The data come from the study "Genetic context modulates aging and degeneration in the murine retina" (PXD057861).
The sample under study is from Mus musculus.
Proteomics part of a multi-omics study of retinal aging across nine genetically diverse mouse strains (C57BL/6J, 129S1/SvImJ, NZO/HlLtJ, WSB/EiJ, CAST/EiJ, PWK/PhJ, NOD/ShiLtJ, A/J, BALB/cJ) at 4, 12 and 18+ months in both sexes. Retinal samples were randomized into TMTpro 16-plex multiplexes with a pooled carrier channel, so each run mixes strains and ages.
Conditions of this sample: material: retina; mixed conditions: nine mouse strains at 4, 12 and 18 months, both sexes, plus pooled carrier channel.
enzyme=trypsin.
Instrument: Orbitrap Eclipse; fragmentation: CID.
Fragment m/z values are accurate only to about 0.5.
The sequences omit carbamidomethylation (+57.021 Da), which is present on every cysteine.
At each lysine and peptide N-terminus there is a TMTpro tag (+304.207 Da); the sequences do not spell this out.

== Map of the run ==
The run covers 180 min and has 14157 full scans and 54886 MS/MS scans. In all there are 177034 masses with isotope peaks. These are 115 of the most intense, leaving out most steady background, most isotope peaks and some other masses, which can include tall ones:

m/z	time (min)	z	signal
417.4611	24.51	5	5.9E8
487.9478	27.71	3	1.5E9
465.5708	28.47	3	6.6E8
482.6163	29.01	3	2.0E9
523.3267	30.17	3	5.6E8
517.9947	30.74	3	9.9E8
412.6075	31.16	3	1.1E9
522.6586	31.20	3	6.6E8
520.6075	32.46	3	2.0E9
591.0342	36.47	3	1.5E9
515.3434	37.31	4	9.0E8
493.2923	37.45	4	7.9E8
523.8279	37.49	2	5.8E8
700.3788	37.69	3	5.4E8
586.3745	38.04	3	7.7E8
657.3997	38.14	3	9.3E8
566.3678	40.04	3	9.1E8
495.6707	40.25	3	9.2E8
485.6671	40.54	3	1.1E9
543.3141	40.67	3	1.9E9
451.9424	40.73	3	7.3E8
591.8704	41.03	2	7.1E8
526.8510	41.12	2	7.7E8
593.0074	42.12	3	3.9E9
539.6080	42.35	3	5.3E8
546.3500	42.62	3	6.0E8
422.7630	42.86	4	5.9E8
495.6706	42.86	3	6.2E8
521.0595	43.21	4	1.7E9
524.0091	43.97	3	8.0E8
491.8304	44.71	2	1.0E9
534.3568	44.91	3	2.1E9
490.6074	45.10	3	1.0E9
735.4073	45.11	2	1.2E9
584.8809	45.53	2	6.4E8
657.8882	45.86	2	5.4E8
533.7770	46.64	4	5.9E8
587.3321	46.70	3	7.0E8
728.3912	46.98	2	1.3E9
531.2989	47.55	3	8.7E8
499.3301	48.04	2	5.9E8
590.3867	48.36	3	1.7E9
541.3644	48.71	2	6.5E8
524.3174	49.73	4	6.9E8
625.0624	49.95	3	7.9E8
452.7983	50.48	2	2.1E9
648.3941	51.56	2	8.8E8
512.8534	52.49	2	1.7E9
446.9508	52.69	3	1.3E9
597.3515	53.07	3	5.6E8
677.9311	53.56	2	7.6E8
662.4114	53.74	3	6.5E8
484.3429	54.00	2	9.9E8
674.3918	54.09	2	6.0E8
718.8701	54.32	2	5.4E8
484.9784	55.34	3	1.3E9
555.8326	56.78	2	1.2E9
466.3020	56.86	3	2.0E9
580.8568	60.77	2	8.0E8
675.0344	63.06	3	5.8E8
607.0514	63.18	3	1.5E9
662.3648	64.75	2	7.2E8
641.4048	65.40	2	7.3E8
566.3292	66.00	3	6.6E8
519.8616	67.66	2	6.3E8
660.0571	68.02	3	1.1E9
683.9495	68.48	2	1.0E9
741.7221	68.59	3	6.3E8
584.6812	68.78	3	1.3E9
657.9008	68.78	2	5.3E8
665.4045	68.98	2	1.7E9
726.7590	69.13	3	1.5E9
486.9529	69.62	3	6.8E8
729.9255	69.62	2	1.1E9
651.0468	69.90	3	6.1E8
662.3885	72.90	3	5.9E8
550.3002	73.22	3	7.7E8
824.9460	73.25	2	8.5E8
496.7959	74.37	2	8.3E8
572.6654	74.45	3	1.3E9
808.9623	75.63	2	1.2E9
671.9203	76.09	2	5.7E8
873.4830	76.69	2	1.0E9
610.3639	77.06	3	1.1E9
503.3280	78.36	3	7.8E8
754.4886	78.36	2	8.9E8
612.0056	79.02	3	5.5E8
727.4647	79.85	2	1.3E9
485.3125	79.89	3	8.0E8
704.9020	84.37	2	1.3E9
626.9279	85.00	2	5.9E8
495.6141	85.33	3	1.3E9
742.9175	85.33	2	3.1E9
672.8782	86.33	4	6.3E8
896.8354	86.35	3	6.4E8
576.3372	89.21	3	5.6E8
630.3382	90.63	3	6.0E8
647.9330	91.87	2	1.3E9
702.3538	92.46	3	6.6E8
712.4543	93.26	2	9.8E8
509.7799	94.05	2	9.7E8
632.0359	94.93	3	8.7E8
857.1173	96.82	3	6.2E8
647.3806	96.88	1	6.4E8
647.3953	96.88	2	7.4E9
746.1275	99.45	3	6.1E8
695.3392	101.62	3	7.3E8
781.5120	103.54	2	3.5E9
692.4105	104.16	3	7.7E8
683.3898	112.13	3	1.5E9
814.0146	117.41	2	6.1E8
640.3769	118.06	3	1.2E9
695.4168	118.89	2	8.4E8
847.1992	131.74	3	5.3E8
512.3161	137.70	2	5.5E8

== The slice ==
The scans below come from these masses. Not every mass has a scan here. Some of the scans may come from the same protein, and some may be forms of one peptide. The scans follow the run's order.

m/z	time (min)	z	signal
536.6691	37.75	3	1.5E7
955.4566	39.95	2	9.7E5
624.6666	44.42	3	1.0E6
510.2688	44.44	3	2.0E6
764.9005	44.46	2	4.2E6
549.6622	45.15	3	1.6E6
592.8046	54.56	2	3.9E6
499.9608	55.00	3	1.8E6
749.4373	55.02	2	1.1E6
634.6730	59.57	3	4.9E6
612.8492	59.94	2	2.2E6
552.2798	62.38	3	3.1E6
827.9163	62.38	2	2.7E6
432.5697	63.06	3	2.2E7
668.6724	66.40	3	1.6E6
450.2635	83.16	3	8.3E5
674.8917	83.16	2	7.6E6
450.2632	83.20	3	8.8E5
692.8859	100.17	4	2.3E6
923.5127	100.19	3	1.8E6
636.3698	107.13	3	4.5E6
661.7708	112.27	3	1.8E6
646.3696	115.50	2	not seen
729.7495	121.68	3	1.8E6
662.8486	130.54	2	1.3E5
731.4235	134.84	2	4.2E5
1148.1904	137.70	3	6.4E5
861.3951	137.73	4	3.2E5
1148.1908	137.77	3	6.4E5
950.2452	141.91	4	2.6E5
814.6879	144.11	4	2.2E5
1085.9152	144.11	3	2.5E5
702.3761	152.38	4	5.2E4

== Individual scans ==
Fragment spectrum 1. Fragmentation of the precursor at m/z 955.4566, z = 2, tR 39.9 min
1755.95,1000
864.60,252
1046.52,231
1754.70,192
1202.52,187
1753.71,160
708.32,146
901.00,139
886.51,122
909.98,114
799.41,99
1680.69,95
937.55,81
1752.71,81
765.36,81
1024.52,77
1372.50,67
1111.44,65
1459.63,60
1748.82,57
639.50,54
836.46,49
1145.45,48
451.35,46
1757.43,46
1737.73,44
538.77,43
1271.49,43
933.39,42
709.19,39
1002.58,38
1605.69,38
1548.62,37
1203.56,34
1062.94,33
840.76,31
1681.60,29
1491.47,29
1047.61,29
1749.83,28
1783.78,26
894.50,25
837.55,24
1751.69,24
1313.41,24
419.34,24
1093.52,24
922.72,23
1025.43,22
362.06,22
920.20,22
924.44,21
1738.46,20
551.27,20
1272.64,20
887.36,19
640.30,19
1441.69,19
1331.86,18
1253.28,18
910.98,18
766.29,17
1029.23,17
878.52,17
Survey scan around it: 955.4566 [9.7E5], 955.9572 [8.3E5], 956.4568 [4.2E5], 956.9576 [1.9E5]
Top hit: GGCEGVCSCTSK, very strong, 99%
Protein: Retinal-specific phospholipid-transporting ATPase ABCA4 (Abca4, O35600)
Fragment annotation:
- b6, 864.60
- y6, 1046.52
- y8, 1202.52
- b4, 708.32
- y5, 886.51
- y4, 799.41
- b5, 765.36
- b7, 1024.52
- b10, 1372.50
- b8, 1111.44
- b11, 1459.63
- y3, 639.50
- a6, 836.46
- y7, 1145.45
- y1, 451.35
- b9, 1271.49
- b4 isotope, 709.19
- y11, 1548.62
- y8 isotope, 1203.56
- y6 isotope, 1047.61
- b2, 419.34
- b8-H2O, 1093.52
- b7 isotope, 1025.43
- a3, 551.27
- b9 isotope, 1272.64
- y5 isotope, 887.36
- b11-H2O, 1441.69
- b5 isotope, 766.29

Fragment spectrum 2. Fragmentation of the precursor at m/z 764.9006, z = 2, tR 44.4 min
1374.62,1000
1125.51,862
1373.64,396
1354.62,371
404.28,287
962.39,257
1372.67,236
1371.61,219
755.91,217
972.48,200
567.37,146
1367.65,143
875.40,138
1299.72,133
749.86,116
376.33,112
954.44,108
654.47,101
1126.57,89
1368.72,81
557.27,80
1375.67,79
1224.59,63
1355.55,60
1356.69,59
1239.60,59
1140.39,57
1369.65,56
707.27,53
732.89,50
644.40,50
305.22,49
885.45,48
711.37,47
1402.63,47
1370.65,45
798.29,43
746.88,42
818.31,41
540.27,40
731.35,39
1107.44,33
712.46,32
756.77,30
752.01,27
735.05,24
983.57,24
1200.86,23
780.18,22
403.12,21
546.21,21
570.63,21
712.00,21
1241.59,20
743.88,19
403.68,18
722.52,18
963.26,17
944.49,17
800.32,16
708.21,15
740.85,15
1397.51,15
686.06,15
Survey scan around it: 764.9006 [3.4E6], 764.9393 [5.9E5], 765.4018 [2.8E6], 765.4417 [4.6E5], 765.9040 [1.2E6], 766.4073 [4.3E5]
Top hit: VYSGSSSPAVDR, very strong, 99%
Protein: Retinal-specific phospholipid-transporting ATPase ABCA4 (Abca4, O35600)
Fragment annotation:
- y11, 1125.51
- b11, 1354.62
- b1, 404.28
- y10, 962.39
- precursor-H2O++, 755.91
- b7, 972.48
- b2, 567.37
- y9, 875.40
- a1, 376.33
- b7-H2O, 954.44
- b3, 654.47
- y11 isotope, 1126.57
- y5, 557.27
- b11 isotope, 1355.55
- b10, 1239.60
- y6, 644.40
- b6, 885.45
- b4, 711.37
- b5, 798.29
- y8, 818.31
- y5-NH3, 540.27
- y7, 731.35
- y11-H2O, 1107.44
- y10 isotope, 963.26
- y8-H2O, 800.32

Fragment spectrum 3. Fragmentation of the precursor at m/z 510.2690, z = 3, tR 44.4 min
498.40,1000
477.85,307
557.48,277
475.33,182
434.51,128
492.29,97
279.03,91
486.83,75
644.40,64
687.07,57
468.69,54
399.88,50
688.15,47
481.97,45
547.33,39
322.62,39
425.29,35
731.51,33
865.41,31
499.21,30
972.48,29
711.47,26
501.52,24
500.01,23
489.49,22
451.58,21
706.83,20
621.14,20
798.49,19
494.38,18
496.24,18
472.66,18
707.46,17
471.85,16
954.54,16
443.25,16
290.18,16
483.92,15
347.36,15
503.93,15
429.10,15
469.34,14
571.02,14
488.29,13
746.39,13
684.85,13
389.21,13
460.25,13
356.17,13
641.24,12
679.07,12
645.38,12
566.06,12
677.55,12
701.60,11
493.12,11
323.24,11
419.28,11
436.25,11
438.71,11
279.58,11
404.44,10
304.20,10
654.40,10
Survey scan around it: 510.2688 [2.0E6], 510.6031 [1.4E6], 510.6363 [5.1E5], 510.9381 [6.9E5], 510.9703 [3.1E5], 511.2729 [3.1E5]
Same neutral mass as scan 2, at another charge and at about the same time. The peaks in common include scan 2's b4, b7, y5, y6 and y7.
Top hit: VYSGSSSPAVDR, very strong, 99%
Protein: Retinal-specific phospholipid-transporting ATPase ABCA4 (Abca4, O35600)
Fragment annotation:
- b7-H2O++, 477.85
- y5, 557.48
- b6-H2O++, 434.51
- y5++, 279.03
- b7++, 486.83
- y6, 644.40
- y10++, 481.97
- y6++, 322.62
- y7, 731.51
- b7, 972.48
- b4, 711.47
- y6 isotope, 645.38

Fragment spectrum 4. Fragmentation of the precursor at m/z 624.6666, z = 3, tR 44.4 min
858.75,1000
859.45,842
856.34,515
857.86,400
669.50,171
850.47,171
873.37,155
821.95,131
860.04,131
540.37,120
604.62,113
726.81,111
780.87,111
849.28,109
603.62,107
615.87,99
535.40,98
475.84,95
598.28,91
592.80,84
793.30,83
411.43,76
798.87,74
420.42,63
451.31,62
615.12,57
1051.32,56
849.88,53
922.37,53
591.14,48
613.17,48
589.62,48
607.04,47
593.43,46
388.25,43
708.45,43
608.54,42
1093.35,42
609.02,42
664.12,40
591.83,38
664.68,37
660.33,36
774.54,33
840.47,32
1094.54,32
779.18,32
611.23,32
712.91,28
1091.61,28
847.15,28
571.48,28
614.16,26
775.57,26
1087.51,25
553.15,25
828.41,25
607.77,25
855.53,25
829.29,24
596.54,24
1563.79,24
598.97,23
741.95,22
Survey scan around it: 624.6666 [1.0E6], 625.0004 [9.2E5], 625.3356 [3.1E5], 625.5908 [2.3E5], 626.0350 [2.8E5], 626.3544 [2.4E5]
Top hit: DDEEEELKTR, very strong, 99%
Protein: Beta-catenin-like protein 1 (Ctnnbl1, Q9CWL8)
Fragment annotation:
- y8++, 669.50
- y4, 821.95
- y6++, 540.37
- y9++, 726.81
- b9++, 849.28
- b2, 535.40
- y5++, 475.84
- b4, 793.30
- y4++, 411.43
- b1, 420.42
- b5, 922.37
- y3, 708.45

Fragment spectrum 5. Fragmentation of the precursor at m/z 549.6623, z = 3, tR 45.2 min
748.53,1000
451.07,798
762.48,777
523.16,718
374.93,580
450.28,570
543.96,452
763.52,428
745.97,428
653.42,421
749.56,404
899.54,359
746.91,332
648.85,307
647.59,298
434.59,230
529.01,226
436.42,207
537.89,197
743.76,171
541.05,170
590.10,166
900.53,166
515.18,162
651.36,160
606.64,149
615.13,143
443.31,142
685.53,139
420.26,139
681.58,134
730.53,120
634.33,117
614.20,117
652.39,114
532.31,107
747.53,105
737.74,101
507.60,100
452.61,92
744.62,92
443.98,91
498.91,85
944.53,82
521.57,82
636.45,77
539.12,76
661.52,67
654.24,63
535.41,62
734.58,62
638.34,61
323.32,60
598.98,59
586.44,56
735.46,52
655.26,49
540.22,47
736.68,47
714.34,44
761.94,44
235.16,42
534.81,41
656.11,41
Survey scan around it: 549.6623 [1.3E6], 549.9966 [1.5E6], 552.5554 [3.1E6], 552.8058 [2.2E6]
Top hit: DTLQHPTVK, very strong, 99%
Protein: Retinal-specific phospholipid-transporting ATPase ABCA4 (Abca4, O35600)
Fragment annotation:
- y4, 748.53
- b4, 762.48
- y4++, 374.93
- b5++, 450.28
- precursor-H2O+++, 543.96
- b4 isotope, 763.52
- y4 isotope, 749.56
- b5, 899.54
- b8-H2O++, 590.10
- b5 isotope, 900.53
- y3, 651.36
- y5++, 443.31
- b1, 420.26
- y4-H2O, 730.53
- b3, 634.33
- y6++, 507.60
- b6++, 498.91
- b8++, 598.98

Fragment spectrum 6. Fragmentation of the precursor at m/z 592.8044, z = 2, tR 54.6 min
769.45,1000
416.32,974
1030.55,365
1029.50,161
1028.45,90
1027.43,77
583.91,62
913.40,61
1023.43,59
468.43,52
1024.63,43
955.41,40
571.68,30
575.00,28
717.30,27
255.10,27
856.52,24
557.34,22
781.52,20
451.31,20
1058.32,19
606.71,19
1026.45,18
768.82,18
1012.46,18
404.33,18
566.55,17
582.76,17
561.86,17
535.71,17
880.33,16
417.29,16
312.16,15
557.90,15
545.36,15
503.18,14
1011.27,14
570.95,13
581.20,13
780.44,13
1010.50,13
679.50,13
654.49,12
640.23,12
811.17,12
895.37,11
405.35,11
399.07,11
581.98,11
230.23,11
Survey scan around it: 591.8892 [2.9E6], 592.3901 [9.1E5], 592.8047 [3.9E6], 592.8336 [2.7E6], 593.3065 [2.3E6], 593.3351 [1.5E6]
Top hit: YWDSGPR, very strong, 99%
Protein: Retinal-specific phospholipid-transporting ATPase ABCA4 (Abca4, O35600)
Fragment annotation:
- b3, 769.45
- y4, 416.32
- precursor-H2O++, 583.91
- b5, 913.40
- b1, 468.43
- y6, 717.30
- y2-NH3, 255.10
- b4, 856.52
- y4 isotope, 417.29

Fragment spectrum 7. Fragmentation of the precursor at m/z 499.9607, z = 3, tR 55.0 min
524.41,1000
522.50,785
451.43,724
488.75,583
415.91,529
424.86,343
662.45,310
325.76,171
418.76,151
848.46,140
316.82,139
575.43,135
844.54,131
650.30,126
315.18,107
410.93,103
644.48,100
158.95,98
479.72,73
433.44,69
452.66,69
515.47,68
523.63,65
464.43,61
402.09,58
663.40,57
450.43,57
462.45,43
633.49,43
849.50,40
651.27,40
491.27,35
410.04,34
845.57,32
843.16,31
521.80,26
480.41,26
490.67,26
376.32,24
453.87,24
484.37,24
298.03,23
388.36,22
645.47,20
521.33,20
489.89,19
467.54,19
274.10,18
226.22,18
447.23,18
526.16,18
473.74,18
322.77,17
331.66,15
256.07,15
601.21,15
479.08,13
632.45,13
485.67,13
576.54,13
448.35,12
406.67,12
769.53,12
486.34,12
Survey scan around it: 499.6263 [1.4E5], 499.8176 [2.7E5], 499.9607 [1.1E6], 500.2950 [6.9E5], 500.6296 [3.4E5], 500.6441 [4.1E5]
Top hit: AAGASWQAK, very strong, 99%
Protein: Retinal-specific phospholipid-transporting ATPase ABCA4 (Abca4, O35600)
Fragment annotation:
- b8++, 524.41
- y2, 522.50
- y1, 451.43
- b7++, 488.75
- b6-H2O++, 415.91
- b6++, 424.86
- b5, 662.45
- y3++, 325.76
- y4++, 418.76
- b6, 848.46
- b4, 575.43
- y3, 650.30
- b5-H2O, 644.48
- imm. W, 158.95
- y1-H2O, 433.44
- b8-H2O++, 515.47
- y2 isotope, 523.63
- b5 isotope, 663.40
- y5++, 462.45
- y3-NH3, 633.49
- b6 isotope, 849.50
- y3 isotope, 651.27
- b1, 376.32
- b5-H2O isotope, 645.47
- b4 isotope, 576.54

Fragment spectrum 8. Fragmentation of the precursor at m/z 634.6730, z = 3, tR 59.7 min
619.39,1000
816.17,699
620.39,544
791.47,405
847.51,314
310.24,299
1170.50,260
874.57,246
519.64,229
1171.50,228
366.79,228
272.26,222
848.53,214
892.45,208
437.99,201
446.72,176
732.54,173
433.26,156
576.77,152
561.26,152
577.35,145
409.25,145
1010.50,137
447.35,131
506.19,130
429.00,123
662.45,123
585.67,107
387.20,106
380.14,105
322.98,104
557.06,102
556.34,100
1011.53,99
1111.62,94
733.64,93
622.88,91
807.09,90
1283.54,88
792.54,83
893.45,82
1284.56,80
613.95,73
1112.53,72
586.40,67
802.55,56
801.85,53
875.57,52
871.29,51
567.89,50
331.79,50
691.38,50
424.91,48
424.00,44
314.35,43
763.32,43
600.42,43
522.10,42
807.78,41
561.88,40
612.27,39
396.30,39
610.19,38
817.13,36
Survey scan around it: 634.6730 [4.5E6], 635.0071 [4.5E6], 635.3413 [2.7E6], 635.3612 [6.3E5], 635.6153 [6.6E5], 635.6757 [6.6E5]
Top hit: QQTETYDLPLHPR, very strong, 99%
Protein: Retinal-specific phospholipid-transporting ATPase ABCA4 (Abca4, O35600)
Fragment annotation:
- y5, 619.39
- b11++, 816.17
- b4, 791.47
- y7, 847.51
- y5++, 310.24
- b7, 1170.50
- b5-H2O, 874.57
- b7 isotope, 1171.50
- y6++, 366.79
- y2, 272.26
- y7 isotope, 848.53
- b5, 892.45
- y6, 732.54
- b1, 433.26
- b7-H2O++, 576.77
- b2, 561.26
- y3, 409.25
- y8, 1010.50
- y8++, 506.19
- b3 or y11-H2O++, 662.45
- b7++, 585.67
- y9++, 556.34
- y8 isotope, 1011.53
- y9, 1111.62
- y6 isotope, 733.64
- b11-H2O++, 807.09
- b8, 1283.54
- b4 isotope, 792.54
- b5 isotope, 893.45
- b8 isotope, 1284.56
- y9 isotope, 1112.53
- b5-H2O isotope, 875.57

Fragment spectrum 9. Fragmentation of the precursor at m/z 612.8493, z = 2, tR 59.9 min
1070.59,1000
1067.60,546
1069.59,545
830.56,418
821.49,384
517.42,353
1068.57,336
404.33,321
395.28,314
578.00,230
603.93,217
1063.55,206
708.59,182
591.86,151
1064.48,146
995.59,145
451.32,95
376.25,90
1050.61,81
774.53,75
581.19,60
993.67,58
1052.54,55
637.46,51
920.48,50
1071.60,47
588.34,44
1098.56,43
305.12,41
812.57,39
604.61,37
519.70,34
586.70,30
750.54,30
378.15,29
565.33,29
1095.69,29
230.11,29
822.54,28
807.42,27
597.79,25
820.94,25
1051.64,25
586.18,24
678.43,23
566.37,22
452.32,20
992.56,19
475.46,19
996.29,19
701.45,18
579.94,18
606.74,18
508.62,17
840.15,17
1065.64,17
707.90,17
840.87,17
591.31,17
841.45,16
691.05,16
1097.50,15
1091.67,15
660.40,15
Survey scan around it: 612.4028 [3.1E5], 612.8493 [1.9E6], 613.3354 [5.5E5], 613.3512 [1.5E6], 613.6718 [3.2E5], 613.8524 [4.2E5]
Top hit: VLPSEYGR, very strong, 98%
Protein: ABC transporter A subfamily member, A8a (Abca8a, A4PBQ7)
Fragment annotation:
- b5, 830.56
- y7, 821.49
- b2, 517.42
- b1, 404.33
- y3, 395.28
- precursor-H2O++, 603.93
- y6, 708.59
- a1, 376.25
- b7, 1050.61
- b6, 993.67
- b5-H2O, 812.57
- y3-NH3, 378.15
- y7 isotope, 822.54
- b7 isotope, 1051.64

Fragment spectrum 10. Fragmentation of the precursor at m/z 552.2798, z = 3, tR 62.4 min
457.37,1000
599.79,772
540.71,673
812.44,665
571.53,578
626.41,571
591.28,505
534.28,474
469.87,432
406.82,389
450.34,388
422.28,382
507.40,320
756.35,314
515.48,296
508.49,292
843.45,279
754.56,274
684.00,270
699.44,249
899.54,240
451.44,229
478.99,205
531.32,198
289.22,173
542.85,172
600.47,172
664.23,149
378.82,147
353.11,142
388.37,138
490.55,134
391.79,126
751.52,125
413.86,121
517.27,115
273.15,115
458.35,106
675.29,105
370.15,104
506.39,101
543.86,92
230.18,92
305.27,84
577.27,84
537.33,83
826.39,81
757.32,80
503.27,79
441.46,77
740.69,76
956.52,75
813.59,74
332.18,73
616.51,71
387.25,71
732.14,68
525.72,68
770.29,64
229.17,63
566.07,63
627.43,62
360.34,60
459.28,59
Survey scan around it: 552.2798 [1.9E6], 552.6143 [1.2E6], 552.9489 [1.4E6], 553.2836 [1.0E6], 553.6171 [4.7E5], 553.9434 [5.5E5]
Top hit: SSFWSGQNPANR, very strong, 99%
Protein: ABC transporter A subfamily member, A8a (Abca8a, A4PBQ7)
Fragment annotation:
- y4, 457.37
- b8++, 599.79
- b4, 812.44
- y5, 571.53
- b3, 626.41
- b6-H2O++, 469.87
- y8++, 422.28
- y7, 756.35
- y9++, 515.48
- y8, 843.45
- b10++, 684.00
- y6, 699.44
- b5, 899.54
- b6++, 478.99
- y2, 289.22
- b7++, 542.85
- y7++, 378.82
- y4 isotope, 458.35
- y8-NH3, 826.39
- y7 isotope, 757.32
- b6, 956.52
- b4 isotope, 813.59
- b11-H2O++, 732.14
- y4++, 229.17
- b3 isotope, 627.43
- y3, 360.34

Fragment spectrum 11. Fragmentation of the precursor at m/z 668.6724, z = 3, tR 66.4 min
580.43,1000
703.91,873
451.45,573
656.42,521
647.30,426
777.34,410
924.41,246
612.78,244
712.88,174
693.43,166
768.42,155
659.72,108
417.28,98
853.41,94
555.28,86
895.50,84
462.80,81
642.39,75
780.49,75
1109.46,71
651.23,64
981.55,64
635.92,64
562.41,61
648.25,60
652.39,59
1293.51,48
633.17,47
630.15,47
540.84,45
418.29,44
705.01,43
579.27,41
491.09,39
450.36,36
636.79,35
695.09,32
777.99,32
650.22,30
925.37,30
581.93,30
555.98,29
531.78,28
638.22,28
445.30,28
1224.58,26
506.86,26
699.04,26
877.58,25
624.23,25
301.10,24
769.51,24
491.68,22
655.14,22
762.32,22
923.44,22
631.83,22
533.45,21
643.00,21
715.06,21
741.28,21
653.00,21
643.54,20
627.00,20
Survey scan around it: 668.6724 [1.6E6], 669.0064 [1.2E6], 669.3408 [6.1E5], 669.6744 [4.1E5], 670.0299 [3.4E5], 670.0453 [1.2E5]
Top hit: LDCCAGQDSLEK, very strong, 99%
Protein: Secernin-1 (Scrn1, Q9CZC8)
Fragment annotation:
- y2, 580.43
- b10-H2O++, 703.91
- y1, 451.45
- b9++ or y9++, 656.42
- b9-H2O++ or y9-H2O++, 647.30
- b11++, 777.34
- b5, 924.41
- b8++, 612.78
- b10++, 712.88
- y3, 693.43
- b11-H2O++, 768.42
- b4, 853.41
- b7++, 555.28
- y5, 895.50
- b5++, 462.80
- y4, 780.49
- b7, 1109.46
- b6, 981.55
- y2-H2O, 562.41
- y7++, 540.84
- b5 isotope, 925.37
- b8, 1224.58
- y5-H2O, 877.58
- b2, 533.45

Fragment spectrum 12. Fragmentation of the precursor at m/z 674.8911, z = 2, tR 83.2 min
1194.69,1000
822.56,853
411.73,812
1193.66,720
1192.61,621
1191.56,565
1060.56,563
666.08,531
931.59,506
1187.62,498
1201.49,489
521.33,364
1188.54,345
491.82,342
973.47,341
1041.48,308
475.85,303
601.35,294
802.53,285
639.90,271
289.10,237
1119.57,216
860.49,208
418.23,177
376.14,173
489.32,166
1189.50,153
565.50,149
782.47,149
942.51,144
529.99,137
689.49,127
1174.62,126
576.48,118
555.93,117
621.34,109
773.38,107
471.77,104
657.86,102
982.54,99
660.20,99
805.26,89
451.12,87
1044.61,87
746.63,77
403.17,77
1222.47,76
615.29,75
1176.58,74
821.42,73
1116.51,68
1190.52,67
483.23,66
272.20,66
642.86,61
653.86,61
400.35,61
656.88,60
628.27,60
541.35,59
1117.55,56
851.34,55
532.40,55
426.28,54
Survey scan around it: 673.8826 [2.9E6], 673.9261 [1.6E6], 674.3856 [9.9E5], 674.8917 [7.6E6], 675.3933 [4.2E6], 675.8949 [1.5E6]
Top hit: ALSLLEENR, very strong, 99%
Protein: Retinal-specific phospholipid-transporting ATPase ABCA4 (Abca4, O35600)
Fragment annotation:
- b7, 1060.56
- precursor-H2O++, 666.08
- b6, 931.59
- y8, 973.47
- b5, 802.53
- y2, 289.10
- y7, 860.49
- y3, 418.23
- b1, 376.14
- b2, 489.32
- b4, 689.49
- b8, 1174.62
- b3, 576.48
- y6, 773.38
- y5, 660.20
- y2-NH3, 272.20

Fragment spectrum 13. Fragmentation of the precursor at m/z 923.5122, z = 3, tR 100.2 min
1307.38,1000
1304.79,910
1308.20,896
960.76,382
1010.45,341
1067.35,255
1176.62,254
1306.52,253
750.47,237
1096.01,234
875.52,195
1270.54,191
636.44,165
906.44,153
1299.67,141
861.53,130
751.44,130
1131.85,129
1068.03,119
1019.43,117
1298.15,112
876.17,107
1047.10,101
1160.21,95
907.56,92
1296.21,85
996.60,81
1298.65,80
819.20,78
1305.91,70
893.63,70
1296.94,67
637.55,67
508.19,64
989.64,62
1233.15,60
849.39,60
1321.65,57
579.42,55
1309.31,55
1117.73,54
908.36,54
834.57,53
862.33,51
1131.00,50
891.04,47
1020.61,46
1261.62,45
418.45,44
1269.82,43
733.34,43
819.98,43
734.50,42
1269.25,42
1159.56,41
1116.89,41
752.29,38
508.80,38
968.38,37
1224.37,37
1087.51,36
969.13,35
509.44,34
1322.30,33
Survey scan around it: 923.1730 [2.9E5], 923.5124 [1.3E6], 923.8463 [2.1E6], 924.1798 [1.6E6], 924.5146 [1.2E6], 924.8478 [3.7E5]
Top hit: LCVGVRPGECFGLLGVNGAGK, very strong, 99%
Protein: Retinal-specific phospholipid-transporting ATPase ABCA4 (Abca4, O35600)
Fragment annotation:
- b15++, 960.76
- b16++, 1010.45
- b17++, 1067.35
- y5, 750.47
- y19++ or b18++, 1096.01
- b13++, 875.52
- y4, 636.44
- y7, 906.44
- y5 isotope, 751.44
- y8, 1019.43
- y7 isotope, 907.56
- y4 isotope, 637.55
- y2, 508.19
- b6, 989.64
- y6, 849.39
- y3, 579.42
- b19++, 1131.00
- y8 isotope, 1020.61
- b1, 418.45
- b20++, 1159.56

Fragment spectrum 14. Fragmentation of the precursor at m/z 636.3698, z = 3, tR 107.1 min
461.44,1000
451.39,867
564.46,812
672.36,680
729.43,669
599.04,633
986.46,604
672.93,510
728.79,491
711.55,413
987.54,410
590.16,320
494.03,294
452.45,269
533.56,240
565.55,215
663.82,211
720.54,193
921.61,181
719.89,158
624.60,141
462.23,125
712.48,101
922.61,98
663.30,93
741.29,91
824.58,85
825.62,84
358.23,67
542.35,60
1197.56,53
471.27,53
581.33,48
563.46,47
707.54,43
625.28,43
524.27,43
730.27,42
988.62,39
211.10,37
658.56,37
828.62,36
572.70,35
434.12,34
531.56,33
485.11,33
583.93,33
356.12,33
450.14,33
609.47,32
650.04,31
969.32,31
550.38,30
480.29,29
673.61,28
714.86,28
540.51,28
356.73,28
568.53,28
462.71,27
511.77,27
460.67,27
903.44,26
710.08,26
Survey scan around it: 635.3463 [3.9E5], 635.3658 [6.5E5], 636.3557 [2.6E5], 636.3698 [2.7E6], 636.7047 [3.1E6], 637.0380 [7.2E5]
Top hit: LYCSGTPLFLK, very strong, 99%
Protein: Retinal-specific phospholipid-transporting ATPase ABCA4 (Abca4, O35600)
Fragment annotation:
- y5++, 461.44
- y1, 451.39
- y2, 564.46
- b9++, 672.36
- b8++, 599.04
- b6, 986.46
- b10++, 728.79
- y3, 711.55
- b6 isotope, 987.54
- b8-H2O++, 590.16
- b6++, 494.03
- y1 isotope, 452.45
- b7-H2O++, 533.56
- y2 isotope, 565.55
- y9++ or b9-H2O++, 663.82
- y5, 921.61
- b10-H2O++, 719.89
- y3 isotope, 712.48
- y5 isotope, 922.61
- y4, 824.58
- b7++, 542.35
- b2, 581.33
- b2-H2O, 563.46
- b4, 828.62
- y8++, 583.93
- y7++, 540.51

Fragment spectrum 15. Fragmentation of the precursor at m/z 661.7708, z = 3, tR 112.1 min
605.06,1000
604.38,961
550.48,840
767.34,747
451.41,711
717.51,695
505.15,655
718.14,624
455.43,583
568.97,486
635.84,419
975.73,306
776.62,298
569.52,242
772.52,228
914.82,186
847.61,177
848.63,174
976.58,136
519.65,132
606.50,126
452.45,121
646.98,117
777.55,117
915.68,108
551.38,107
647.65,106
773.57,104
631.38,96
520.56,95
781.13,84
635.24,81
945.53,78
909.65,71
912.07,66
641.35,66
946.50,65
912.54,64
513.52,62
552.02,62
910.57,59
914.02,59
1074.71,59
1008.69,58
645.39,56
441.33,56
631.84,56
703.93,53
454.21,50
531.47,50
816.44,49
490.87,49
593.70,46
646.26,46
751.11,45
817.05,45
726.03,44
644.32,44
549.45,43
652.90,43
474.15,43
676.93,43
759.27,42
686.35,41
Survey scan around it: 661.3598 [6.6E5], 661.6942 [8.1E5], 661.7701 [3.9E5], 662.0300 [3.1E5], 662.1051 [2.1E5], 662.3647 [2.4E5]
Top hit: LILQHVQALLVK, very strong, 99%
Protein: Retinal-specific phospholipid-transporting ATPase ABCA4 (Abca4, O35600)
Fragment annotation:
- b8++, 604.38
- y2, 550.48
- b11++, 767.34
- y1, 451.41
- b10++, 717.51
- b6++, 505.15
- b5++, 455.43
- b7++, 568.97
- y6, 975.73
- y4, 776.62
- b4, 772.52
- y5, 847.61
- y6 isotope, 976.58
- y8++, 606.50
- y1 isotope, 452.45
- y4 isotope, 777.55
- y2 isotope, 551.38
- b4 isotope, 773.57
- b5, 909.65
- b2-H2O, 513.52
- y7, 1074.71
- b6, 1008.69
- b2, 531.47

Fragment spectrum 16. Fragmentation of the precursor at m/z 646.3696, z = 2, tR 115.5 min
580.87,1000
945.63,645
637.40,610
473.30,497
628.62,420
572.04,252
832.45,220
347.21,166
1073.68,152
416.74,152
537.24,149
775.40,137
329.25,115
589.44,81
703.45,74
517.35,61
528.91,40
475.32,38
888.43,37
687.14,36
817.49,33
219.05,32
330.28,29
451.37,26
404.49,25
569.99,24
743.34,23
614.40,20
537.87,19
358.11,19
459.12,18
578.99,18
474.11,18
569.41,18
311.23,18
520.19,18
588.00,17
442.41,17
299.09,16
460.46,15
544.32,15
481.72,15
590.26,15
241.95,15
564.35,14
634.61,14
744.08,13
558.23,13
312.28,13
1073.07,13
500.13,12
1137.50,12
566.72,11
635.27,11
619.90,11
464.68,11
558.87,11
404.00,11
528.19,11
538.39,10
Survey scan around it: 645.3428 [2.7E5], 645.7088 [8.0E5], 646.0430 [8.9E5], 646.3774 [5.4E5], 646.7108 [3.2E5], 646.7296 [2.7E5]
Top hit: VANWGIQSL, very strong, 99%
Protein: Retinal-specific phospholipid-transporting ATPase ABCA4 (Abca4, O35600)
Fragment annotation:
- b6, 945.63
- precursor-H2O++, 637.40
- b5, 832.45
- y3, 347.21
- b7, 1073.68
- b4, 775.40
- y3-H2O, 329.25
- b3, 589.44
- y6, 703.45
- y5, 517.35
- b2, 475.32
- y8, 888.43
- y7, 817.49
- y2, 219.05
- b1, 404.49
- b3 isotope, 590.26

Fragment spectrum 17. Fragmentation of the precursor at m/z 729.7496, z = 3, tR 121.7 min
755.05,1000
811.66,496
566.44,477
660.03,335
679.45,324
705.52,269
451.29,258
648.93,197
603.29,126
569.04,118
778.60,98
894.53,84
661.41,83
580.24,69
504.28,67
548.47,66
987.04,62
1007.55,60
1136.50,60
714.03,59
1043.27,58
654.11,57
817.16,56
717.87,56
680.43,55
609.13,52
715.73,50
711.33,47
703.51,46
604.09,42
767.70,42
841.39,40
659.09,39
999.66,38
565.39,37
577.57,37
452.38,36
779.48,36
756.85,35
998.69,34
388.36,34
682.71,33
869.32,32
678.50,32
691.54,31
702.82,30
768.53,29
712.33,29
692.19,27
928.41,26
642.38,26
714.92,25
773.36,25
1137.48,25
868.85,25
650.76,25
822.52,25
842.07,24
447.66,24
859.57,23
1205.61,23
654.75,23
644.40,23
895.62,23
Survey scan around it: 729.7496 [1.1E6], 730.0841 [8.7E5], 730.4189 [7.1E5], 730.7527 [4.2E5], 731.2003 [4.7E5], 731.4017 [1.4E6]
Top hit: LANQYLECLVLDK, very strong, 99%
Protein: Retinal-specific phospholipid-transporting ATPase ABCA4 (Abca4, O35600)
Fragment annotation:
- b10++, 755.05
- b11++, 811.66
- y2, 566.44
- y3, 679.45
- b9++, 705.52
- y1, 451.29
- b8++, 648.93
- b3, 603.29
- b7++, 569.04
- y4, 778.60
- b5, 894.53
- y3-H2O, 661.41
- b6, 1007.55
- b7, 1136.50
- y3 isotope, 680.43
- b3 isotope, 604.09
- y1 isotope, 452.38
- y4 isotope, 779.48
- b7 isotope, 1137.48
- b5 isotope, 895.62

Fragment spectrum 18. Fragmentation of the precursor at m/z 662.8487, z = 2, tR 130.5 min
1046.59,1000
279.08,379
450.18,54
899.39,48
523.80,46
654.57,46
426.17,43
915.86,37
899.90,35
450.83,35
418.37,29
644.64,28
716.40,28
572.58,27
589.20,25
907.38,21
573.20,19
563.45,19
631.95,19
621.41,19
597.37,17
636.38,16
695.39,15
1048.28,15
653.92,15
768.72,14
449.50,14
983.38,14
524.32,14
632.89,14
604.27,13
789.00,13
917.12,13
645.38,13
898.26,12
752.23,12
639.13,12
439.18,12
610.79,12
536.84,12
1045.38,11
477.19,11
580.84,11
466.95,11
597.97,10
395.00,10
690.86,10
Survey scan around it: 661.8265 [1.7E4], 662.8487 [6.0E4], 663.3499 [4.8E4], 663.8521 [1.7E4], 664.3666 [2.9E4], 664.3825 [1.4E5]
Top hit: IYGNFFPY, strong, 95%
Protein: Neurocalcin-delta (Ncald, Q91X97)
Fragment annotation:
- b6, 1046.59
- y2, 279.08
- b5, 899.39
- y3, 426.17
- b1, 418.37
- y7, 907.38

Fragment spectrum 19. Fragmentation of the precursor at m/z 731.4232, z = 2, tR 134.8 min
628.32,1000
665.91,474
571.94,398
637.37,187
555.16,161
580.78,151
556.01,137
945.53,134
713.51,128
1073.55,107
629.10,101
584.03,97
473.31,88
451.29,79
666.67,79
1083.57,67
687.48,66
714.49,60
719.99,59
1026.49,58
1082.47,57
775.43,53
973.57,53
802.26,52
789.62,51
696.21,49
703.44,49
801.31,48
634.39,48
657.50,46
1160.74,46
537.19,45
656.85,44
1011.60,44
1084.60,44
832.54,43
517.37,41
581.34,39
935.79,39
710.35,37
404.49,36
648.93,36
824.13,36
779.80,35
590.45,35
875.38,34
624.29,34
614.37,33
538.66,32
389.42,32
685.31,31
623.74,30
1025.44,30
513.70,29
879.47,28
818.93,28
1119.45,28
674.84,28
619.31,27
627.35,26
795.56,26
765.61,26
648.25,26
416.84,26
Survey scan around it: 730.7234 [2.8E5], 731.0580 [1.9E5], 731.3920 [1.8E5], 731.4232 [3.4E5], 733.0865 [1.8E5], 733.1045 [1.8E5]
Against scan 16, this peptide measures about 170.11 Da heavier. Shared peaks include that scan's b4, b5, b6 and b7. Moved by the same mass: that scan's y2 to 389.42 (y4 here), y3 to 517.37 (y5 here), y5 to 687.48 (y7 here).
Top hit: VANWGIQSLGL, strong, 90%
Protein: Retinal-specific phospholipid-transporting ATPase ABCA4 (Abca4, O35600)
Fragment annotation:
- b6, 945.53
- b7, 1073.55
- y7, 687.48
- b4, 775.43
- b8, 1160.74
- b5, 832.54
- y5, 517.37
- y4, 389.42

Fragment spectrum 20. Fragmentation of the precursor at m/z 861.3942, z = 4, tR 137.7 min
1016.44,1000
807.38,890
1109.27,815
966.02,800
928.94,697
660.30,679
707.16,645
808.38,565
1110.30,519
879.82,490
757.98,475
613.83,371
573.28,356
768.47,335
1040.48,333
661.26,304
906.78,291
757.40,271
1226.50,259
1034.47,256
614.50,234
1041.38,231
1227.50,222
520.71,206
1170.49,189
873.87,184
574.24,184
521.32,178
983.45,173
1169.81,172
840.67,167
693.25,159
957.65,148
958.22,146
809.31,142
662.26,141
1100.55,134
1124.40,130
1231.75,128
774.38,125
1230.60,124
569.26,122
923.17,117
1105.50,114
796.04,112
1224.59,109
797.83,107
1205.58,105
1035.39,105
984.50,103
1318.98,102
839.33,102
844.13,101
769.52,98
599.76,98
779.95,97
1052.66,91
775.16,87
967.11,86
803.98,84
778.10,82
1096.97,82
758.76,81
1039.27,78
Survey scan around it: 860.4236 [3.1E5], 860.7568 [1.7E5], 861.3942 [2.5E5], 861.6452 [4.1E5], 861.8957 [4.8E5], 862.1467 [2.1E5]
Top hit: TYAQSQGWWTGDDEFNFAQVFSPADDR, very strong, 99%
Protein: Secernin-1 (Scrn1, Q9CZC8)
Fragment annotation:
- y7, 807.38
- y19++, 1109.27
- y6, 660.30
- y7 isotope, 808.38
- y15++, 879.82
- y5, 573.28
- b4, 768.47
- b7, 1040.48
- y6 isotope, 661.26
- y13++ or b10++, 757.40
- y9, 1034.47
- b7 isotope, 1041.38
- b6, 983.45
- b17++, 1169.81
- y21++, 1230.60
- b2, 569.26
- y10, 1105.50
- y9 isotope, 1035.39
- b6 isotope, 984.50
- b4 isotope, 769.52
- b15++, 1039.27

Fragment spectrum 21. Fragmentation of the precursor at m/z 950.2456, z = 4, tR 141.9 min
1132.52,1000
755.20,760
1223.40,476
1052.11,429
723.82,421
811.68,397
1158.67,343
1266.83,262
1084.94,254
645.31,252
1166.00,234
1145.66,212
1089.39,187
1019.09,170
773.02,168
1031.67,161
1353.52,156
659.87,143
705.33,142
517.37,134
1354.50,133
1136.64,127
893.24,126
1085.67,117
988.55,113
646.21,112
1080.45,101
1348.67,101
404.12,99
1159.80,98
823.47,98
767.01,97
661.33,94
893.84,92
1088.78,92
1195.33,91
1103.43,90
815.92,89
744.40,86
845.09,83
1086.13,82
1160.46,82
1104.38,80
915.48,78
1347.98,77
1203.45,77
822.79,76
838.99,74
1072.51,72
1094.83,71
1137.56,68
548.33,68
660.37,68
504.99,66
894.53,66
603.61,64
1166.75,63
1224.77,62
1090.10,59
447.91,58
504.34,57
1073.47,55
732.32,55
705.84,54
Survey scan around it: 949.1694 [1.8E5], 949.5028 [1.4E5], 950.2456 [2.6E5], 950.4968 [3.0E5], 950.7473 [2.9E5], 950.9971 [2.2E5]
Relative to scan 17, the neutral mass is about 1610.73 Da heavier. The peaks in common include that scan's b3, b5, b7, b10++ and b11++.
Top hit: LANQYLECLVLDKFESYDDEVQLTQR, very strong, 99%
Protein: Retinal-specific phospholipid-transporting ATPase ABCA4 (Abca4, O35600)
Fragment annotation:
- b10++, 755.20
- b15++, 1223.40
- b11++, 811.68
- b14++, 1158.67
- b16++ or y10, 1266.83
- y5, 645.31
- y16++, 1145.66
- y15++, 1089.39
- y14++, 1031.67
- y11, 1353.52
- y4, 517.37
- y11 isotope, 1354.50
- b7, 1136.64
- y8, 988.55
- y5 isotope, 646.21
- b17++, 1348.67
- y3, 404.12
- y17++, 1195.33
- y9, 1103.43
- y6, 744.40
- b7 isotope, 1137.56
- b5, 894.53
- b3, 603.61

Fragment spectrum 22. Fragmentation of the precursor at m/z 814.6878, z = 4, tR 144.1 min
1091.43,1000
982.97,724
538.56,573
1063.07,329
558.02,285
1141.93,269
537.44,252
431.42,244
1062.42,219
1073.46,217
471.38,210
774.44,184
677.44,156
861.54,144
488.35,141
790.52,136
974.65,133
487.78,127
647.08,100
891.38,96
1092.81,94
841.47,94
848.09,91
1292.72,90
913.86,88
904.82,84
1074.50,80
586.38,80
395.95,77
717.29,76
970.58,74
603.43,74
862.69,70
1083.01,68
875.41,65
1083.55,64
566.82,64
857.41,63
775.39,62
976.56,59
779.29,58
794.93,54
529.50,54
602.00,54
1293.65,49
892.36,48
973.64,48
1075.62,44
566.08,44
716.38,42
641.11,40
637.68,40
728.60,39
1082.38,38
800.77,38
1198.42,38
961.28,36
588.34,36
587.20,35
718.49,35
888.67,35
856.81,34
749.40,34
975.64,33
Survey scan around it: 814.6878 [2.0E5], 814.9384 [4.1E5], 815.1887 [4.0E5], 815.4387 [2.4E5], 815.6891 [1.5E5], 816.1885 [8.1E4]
Top hit: LSTAIALTGCPPLLLLDEPTTGMDPQAR, very strong, 99%
Protein: Retinal-specific phospholipid-transporting ATPase ABCA4 (Abca4, O35600)
Fragment annotation:
- y20++, 1091.43
- y18++, 982.97
- b8++, 538.56
- y21++, 1141.93
- y10++, 537.44
- b6++, 431.42
- y19++, 1062.42
- y10, 1073.46
- y4, 471.38
- y7, 774.44
- b4, 677.44
- b6, 861.54
- b5, 790.52
- b7, 974.65
- b10++, 647.08
- b14-H2O++, 848.09
- b10, 1292.72
- b15++, 913.86
- b15-H2O++, 904.82
- y10 isotope, 1074.50
- y5, 586.38
- y6, 717.29
- b6 isotope, 862.69
- y8, 875.41
- y8-H2O, 857.41
- y7 isotope, 775.39
- y9, 976.56
- b10 isotope, 1293.65
- b3-H2O, 588.34
- y5 isotope, 587.20
- y6 isotope, 718.49
- b7 isotope, 975.64

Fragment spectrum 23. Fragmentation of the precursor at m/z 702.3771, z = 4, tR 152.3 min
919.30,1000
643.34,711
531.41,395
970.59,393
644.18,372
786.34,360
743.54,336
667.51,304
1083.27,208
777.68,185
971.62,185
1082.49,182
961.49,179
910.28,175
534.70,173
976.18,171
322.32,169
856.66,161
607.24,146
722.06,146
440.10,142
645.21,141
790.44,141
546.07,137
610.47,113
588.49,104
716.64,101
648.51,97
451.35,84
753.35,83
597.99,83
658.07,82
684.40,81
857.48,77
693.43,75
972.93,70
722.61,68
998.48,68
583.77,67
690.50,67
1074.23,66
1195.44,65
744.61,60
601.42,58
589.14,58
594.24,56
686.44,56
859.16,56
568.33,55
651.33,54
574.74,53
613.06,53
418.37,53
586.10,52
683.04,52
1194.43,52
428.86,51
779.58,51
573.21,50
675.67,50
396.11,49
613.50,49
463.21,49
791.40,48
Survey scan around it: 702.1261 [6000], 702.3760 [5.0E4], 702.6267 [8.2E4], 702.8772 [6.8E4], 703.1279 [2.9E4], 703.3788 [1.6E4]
Top hit: LLPDLNPVEQFFQGNFPGSVQR, strong, 90%
Protein: Retinal-specific phospholipid-transporting ATPase ABCA4 (Abca4, O35600)
Fragment annotation:
- y16++, 919.30
- y6, 643.34
- b2, 531.41
- b6, 970.59
- y6 isotope, 644.18
- b11++, 786.34
- b4, 743.54
- b6 isotope, 971.62
- b16++, 1082.49
- y9, 961.49
- y17++, 976.18
- y6++, 322.32
- b5, 856.66
- y7, 790.44
- b3-H2O, 610.47
- b9++, 648.51
- b5 isotope, 857.48
- b4 isotope, 744.61
- b1, 418.37
- y7 isotope, 791.40

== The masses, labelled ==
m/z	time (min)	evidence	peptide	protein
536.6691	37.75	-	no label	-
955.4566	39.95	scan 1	GGCEGVCSCTSK	Abca4
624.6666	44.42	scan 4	DDEEEELKTR	Ctnnbl1
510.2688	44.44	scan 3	VYSGSSSPAVDR	Abca4
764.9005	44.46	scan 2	VYSGSSSPAVDR	Abca4
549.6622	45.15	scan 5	DTLQHPTVK	Abca4
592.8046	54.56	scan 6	YWDSGPR	Abca4
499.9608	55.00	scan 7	AAGASWQAK	Abca4
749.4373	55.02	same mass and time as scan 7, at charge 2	AAGASWQAK	Abca4
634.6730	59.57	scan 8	QQTETYDLPLHPR	Abca4
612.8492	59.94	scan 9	VLPSEYGR	Abca8a
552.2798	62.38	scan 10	SSFWSGQNPANR	Abca8a
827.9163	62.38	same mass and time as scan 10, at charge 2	SSFWSGQNPANR	Abca8a
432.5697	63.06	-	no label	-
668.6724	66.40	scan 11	LDCCAGQDSLEK	Scrn1
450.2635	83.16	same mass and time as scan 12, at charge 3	ALSLLEENR	Abca4
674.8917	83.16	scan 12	ALSLLEENR	Abca4
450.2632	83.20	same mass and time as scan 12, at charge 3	ALSLLEENR	Abca4
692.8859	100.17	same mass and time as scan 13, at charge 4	LCVGVRPGECFGLLGVNGAGK	Abca4
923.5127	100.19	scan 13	LCVGVRPGECFGLLGVNGAGK	Abca4
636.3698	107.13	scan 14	LYCSGTPLFLK	Abca4
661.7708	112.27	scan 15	LILQHVQALLVK	Abca4
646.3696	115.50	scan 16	VANWGIQSL	Abca4
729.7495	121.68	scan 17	LANQYLECLVLDK	Abca4
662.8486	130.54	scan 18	IYGNFFPY	Ncald
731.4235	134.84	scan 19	VANWGIQSLGL	Abca4
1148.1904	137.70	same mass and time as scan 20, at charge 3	TYAQSQGWWTGDDEFNFAQVFSPADDR	Scrn1
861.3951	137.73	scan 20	TYAQSQGWWTGDDEFNFAQVFSPADDR	Scrn1
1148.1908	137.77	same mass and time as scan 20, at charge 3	TYAQSQGWWTGDDEFNFAQVFSPADDR	Scrn1
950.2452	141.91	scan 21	LANQYLECLVLDKFESYDDEVQLTQR	Abca4
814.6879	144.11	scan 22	LSTAIALTGCPPLLLLDEPTTGMDPQAR	Abca4
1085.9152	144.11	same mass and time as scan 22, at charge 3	LSTAIALTGCPPLLLLDEPTTGMDPQAR	Abca4
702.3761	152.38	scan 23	LLPDLNPVEQFFQGNFPGSVQR	Abca4

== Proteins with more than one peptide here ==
- Scans 1, 2, 3, 5, 6, 7, 8, 12, 13, 14, 15, 16, 17, 19, 21, 22 and 23: 16 peptides of Retinal-specific phospholipid-transporting ATPase ABCA4 (Abca4, O35600). These scans cover residues 453-461, 512-546, 588-594, 1138-1148, 1171-1182, 1349-1360, 1945-1977, 2049-2059, 2078-2105, 2177-2198 and 2250-2271 of its 2310 residues.
- Scans 9 and 10: 2 peptides of ABC transporter A subfamily member, A8a (Abca8a, A4PBQ7). These scans cover residues 420-427 and 437-448 of its 1619 residues.
- Scans 11 and 20: 2 peptides of Secernin-1 (Scrn1, Q9CZC8). These scans cover residues 206-244 of its 414 residues.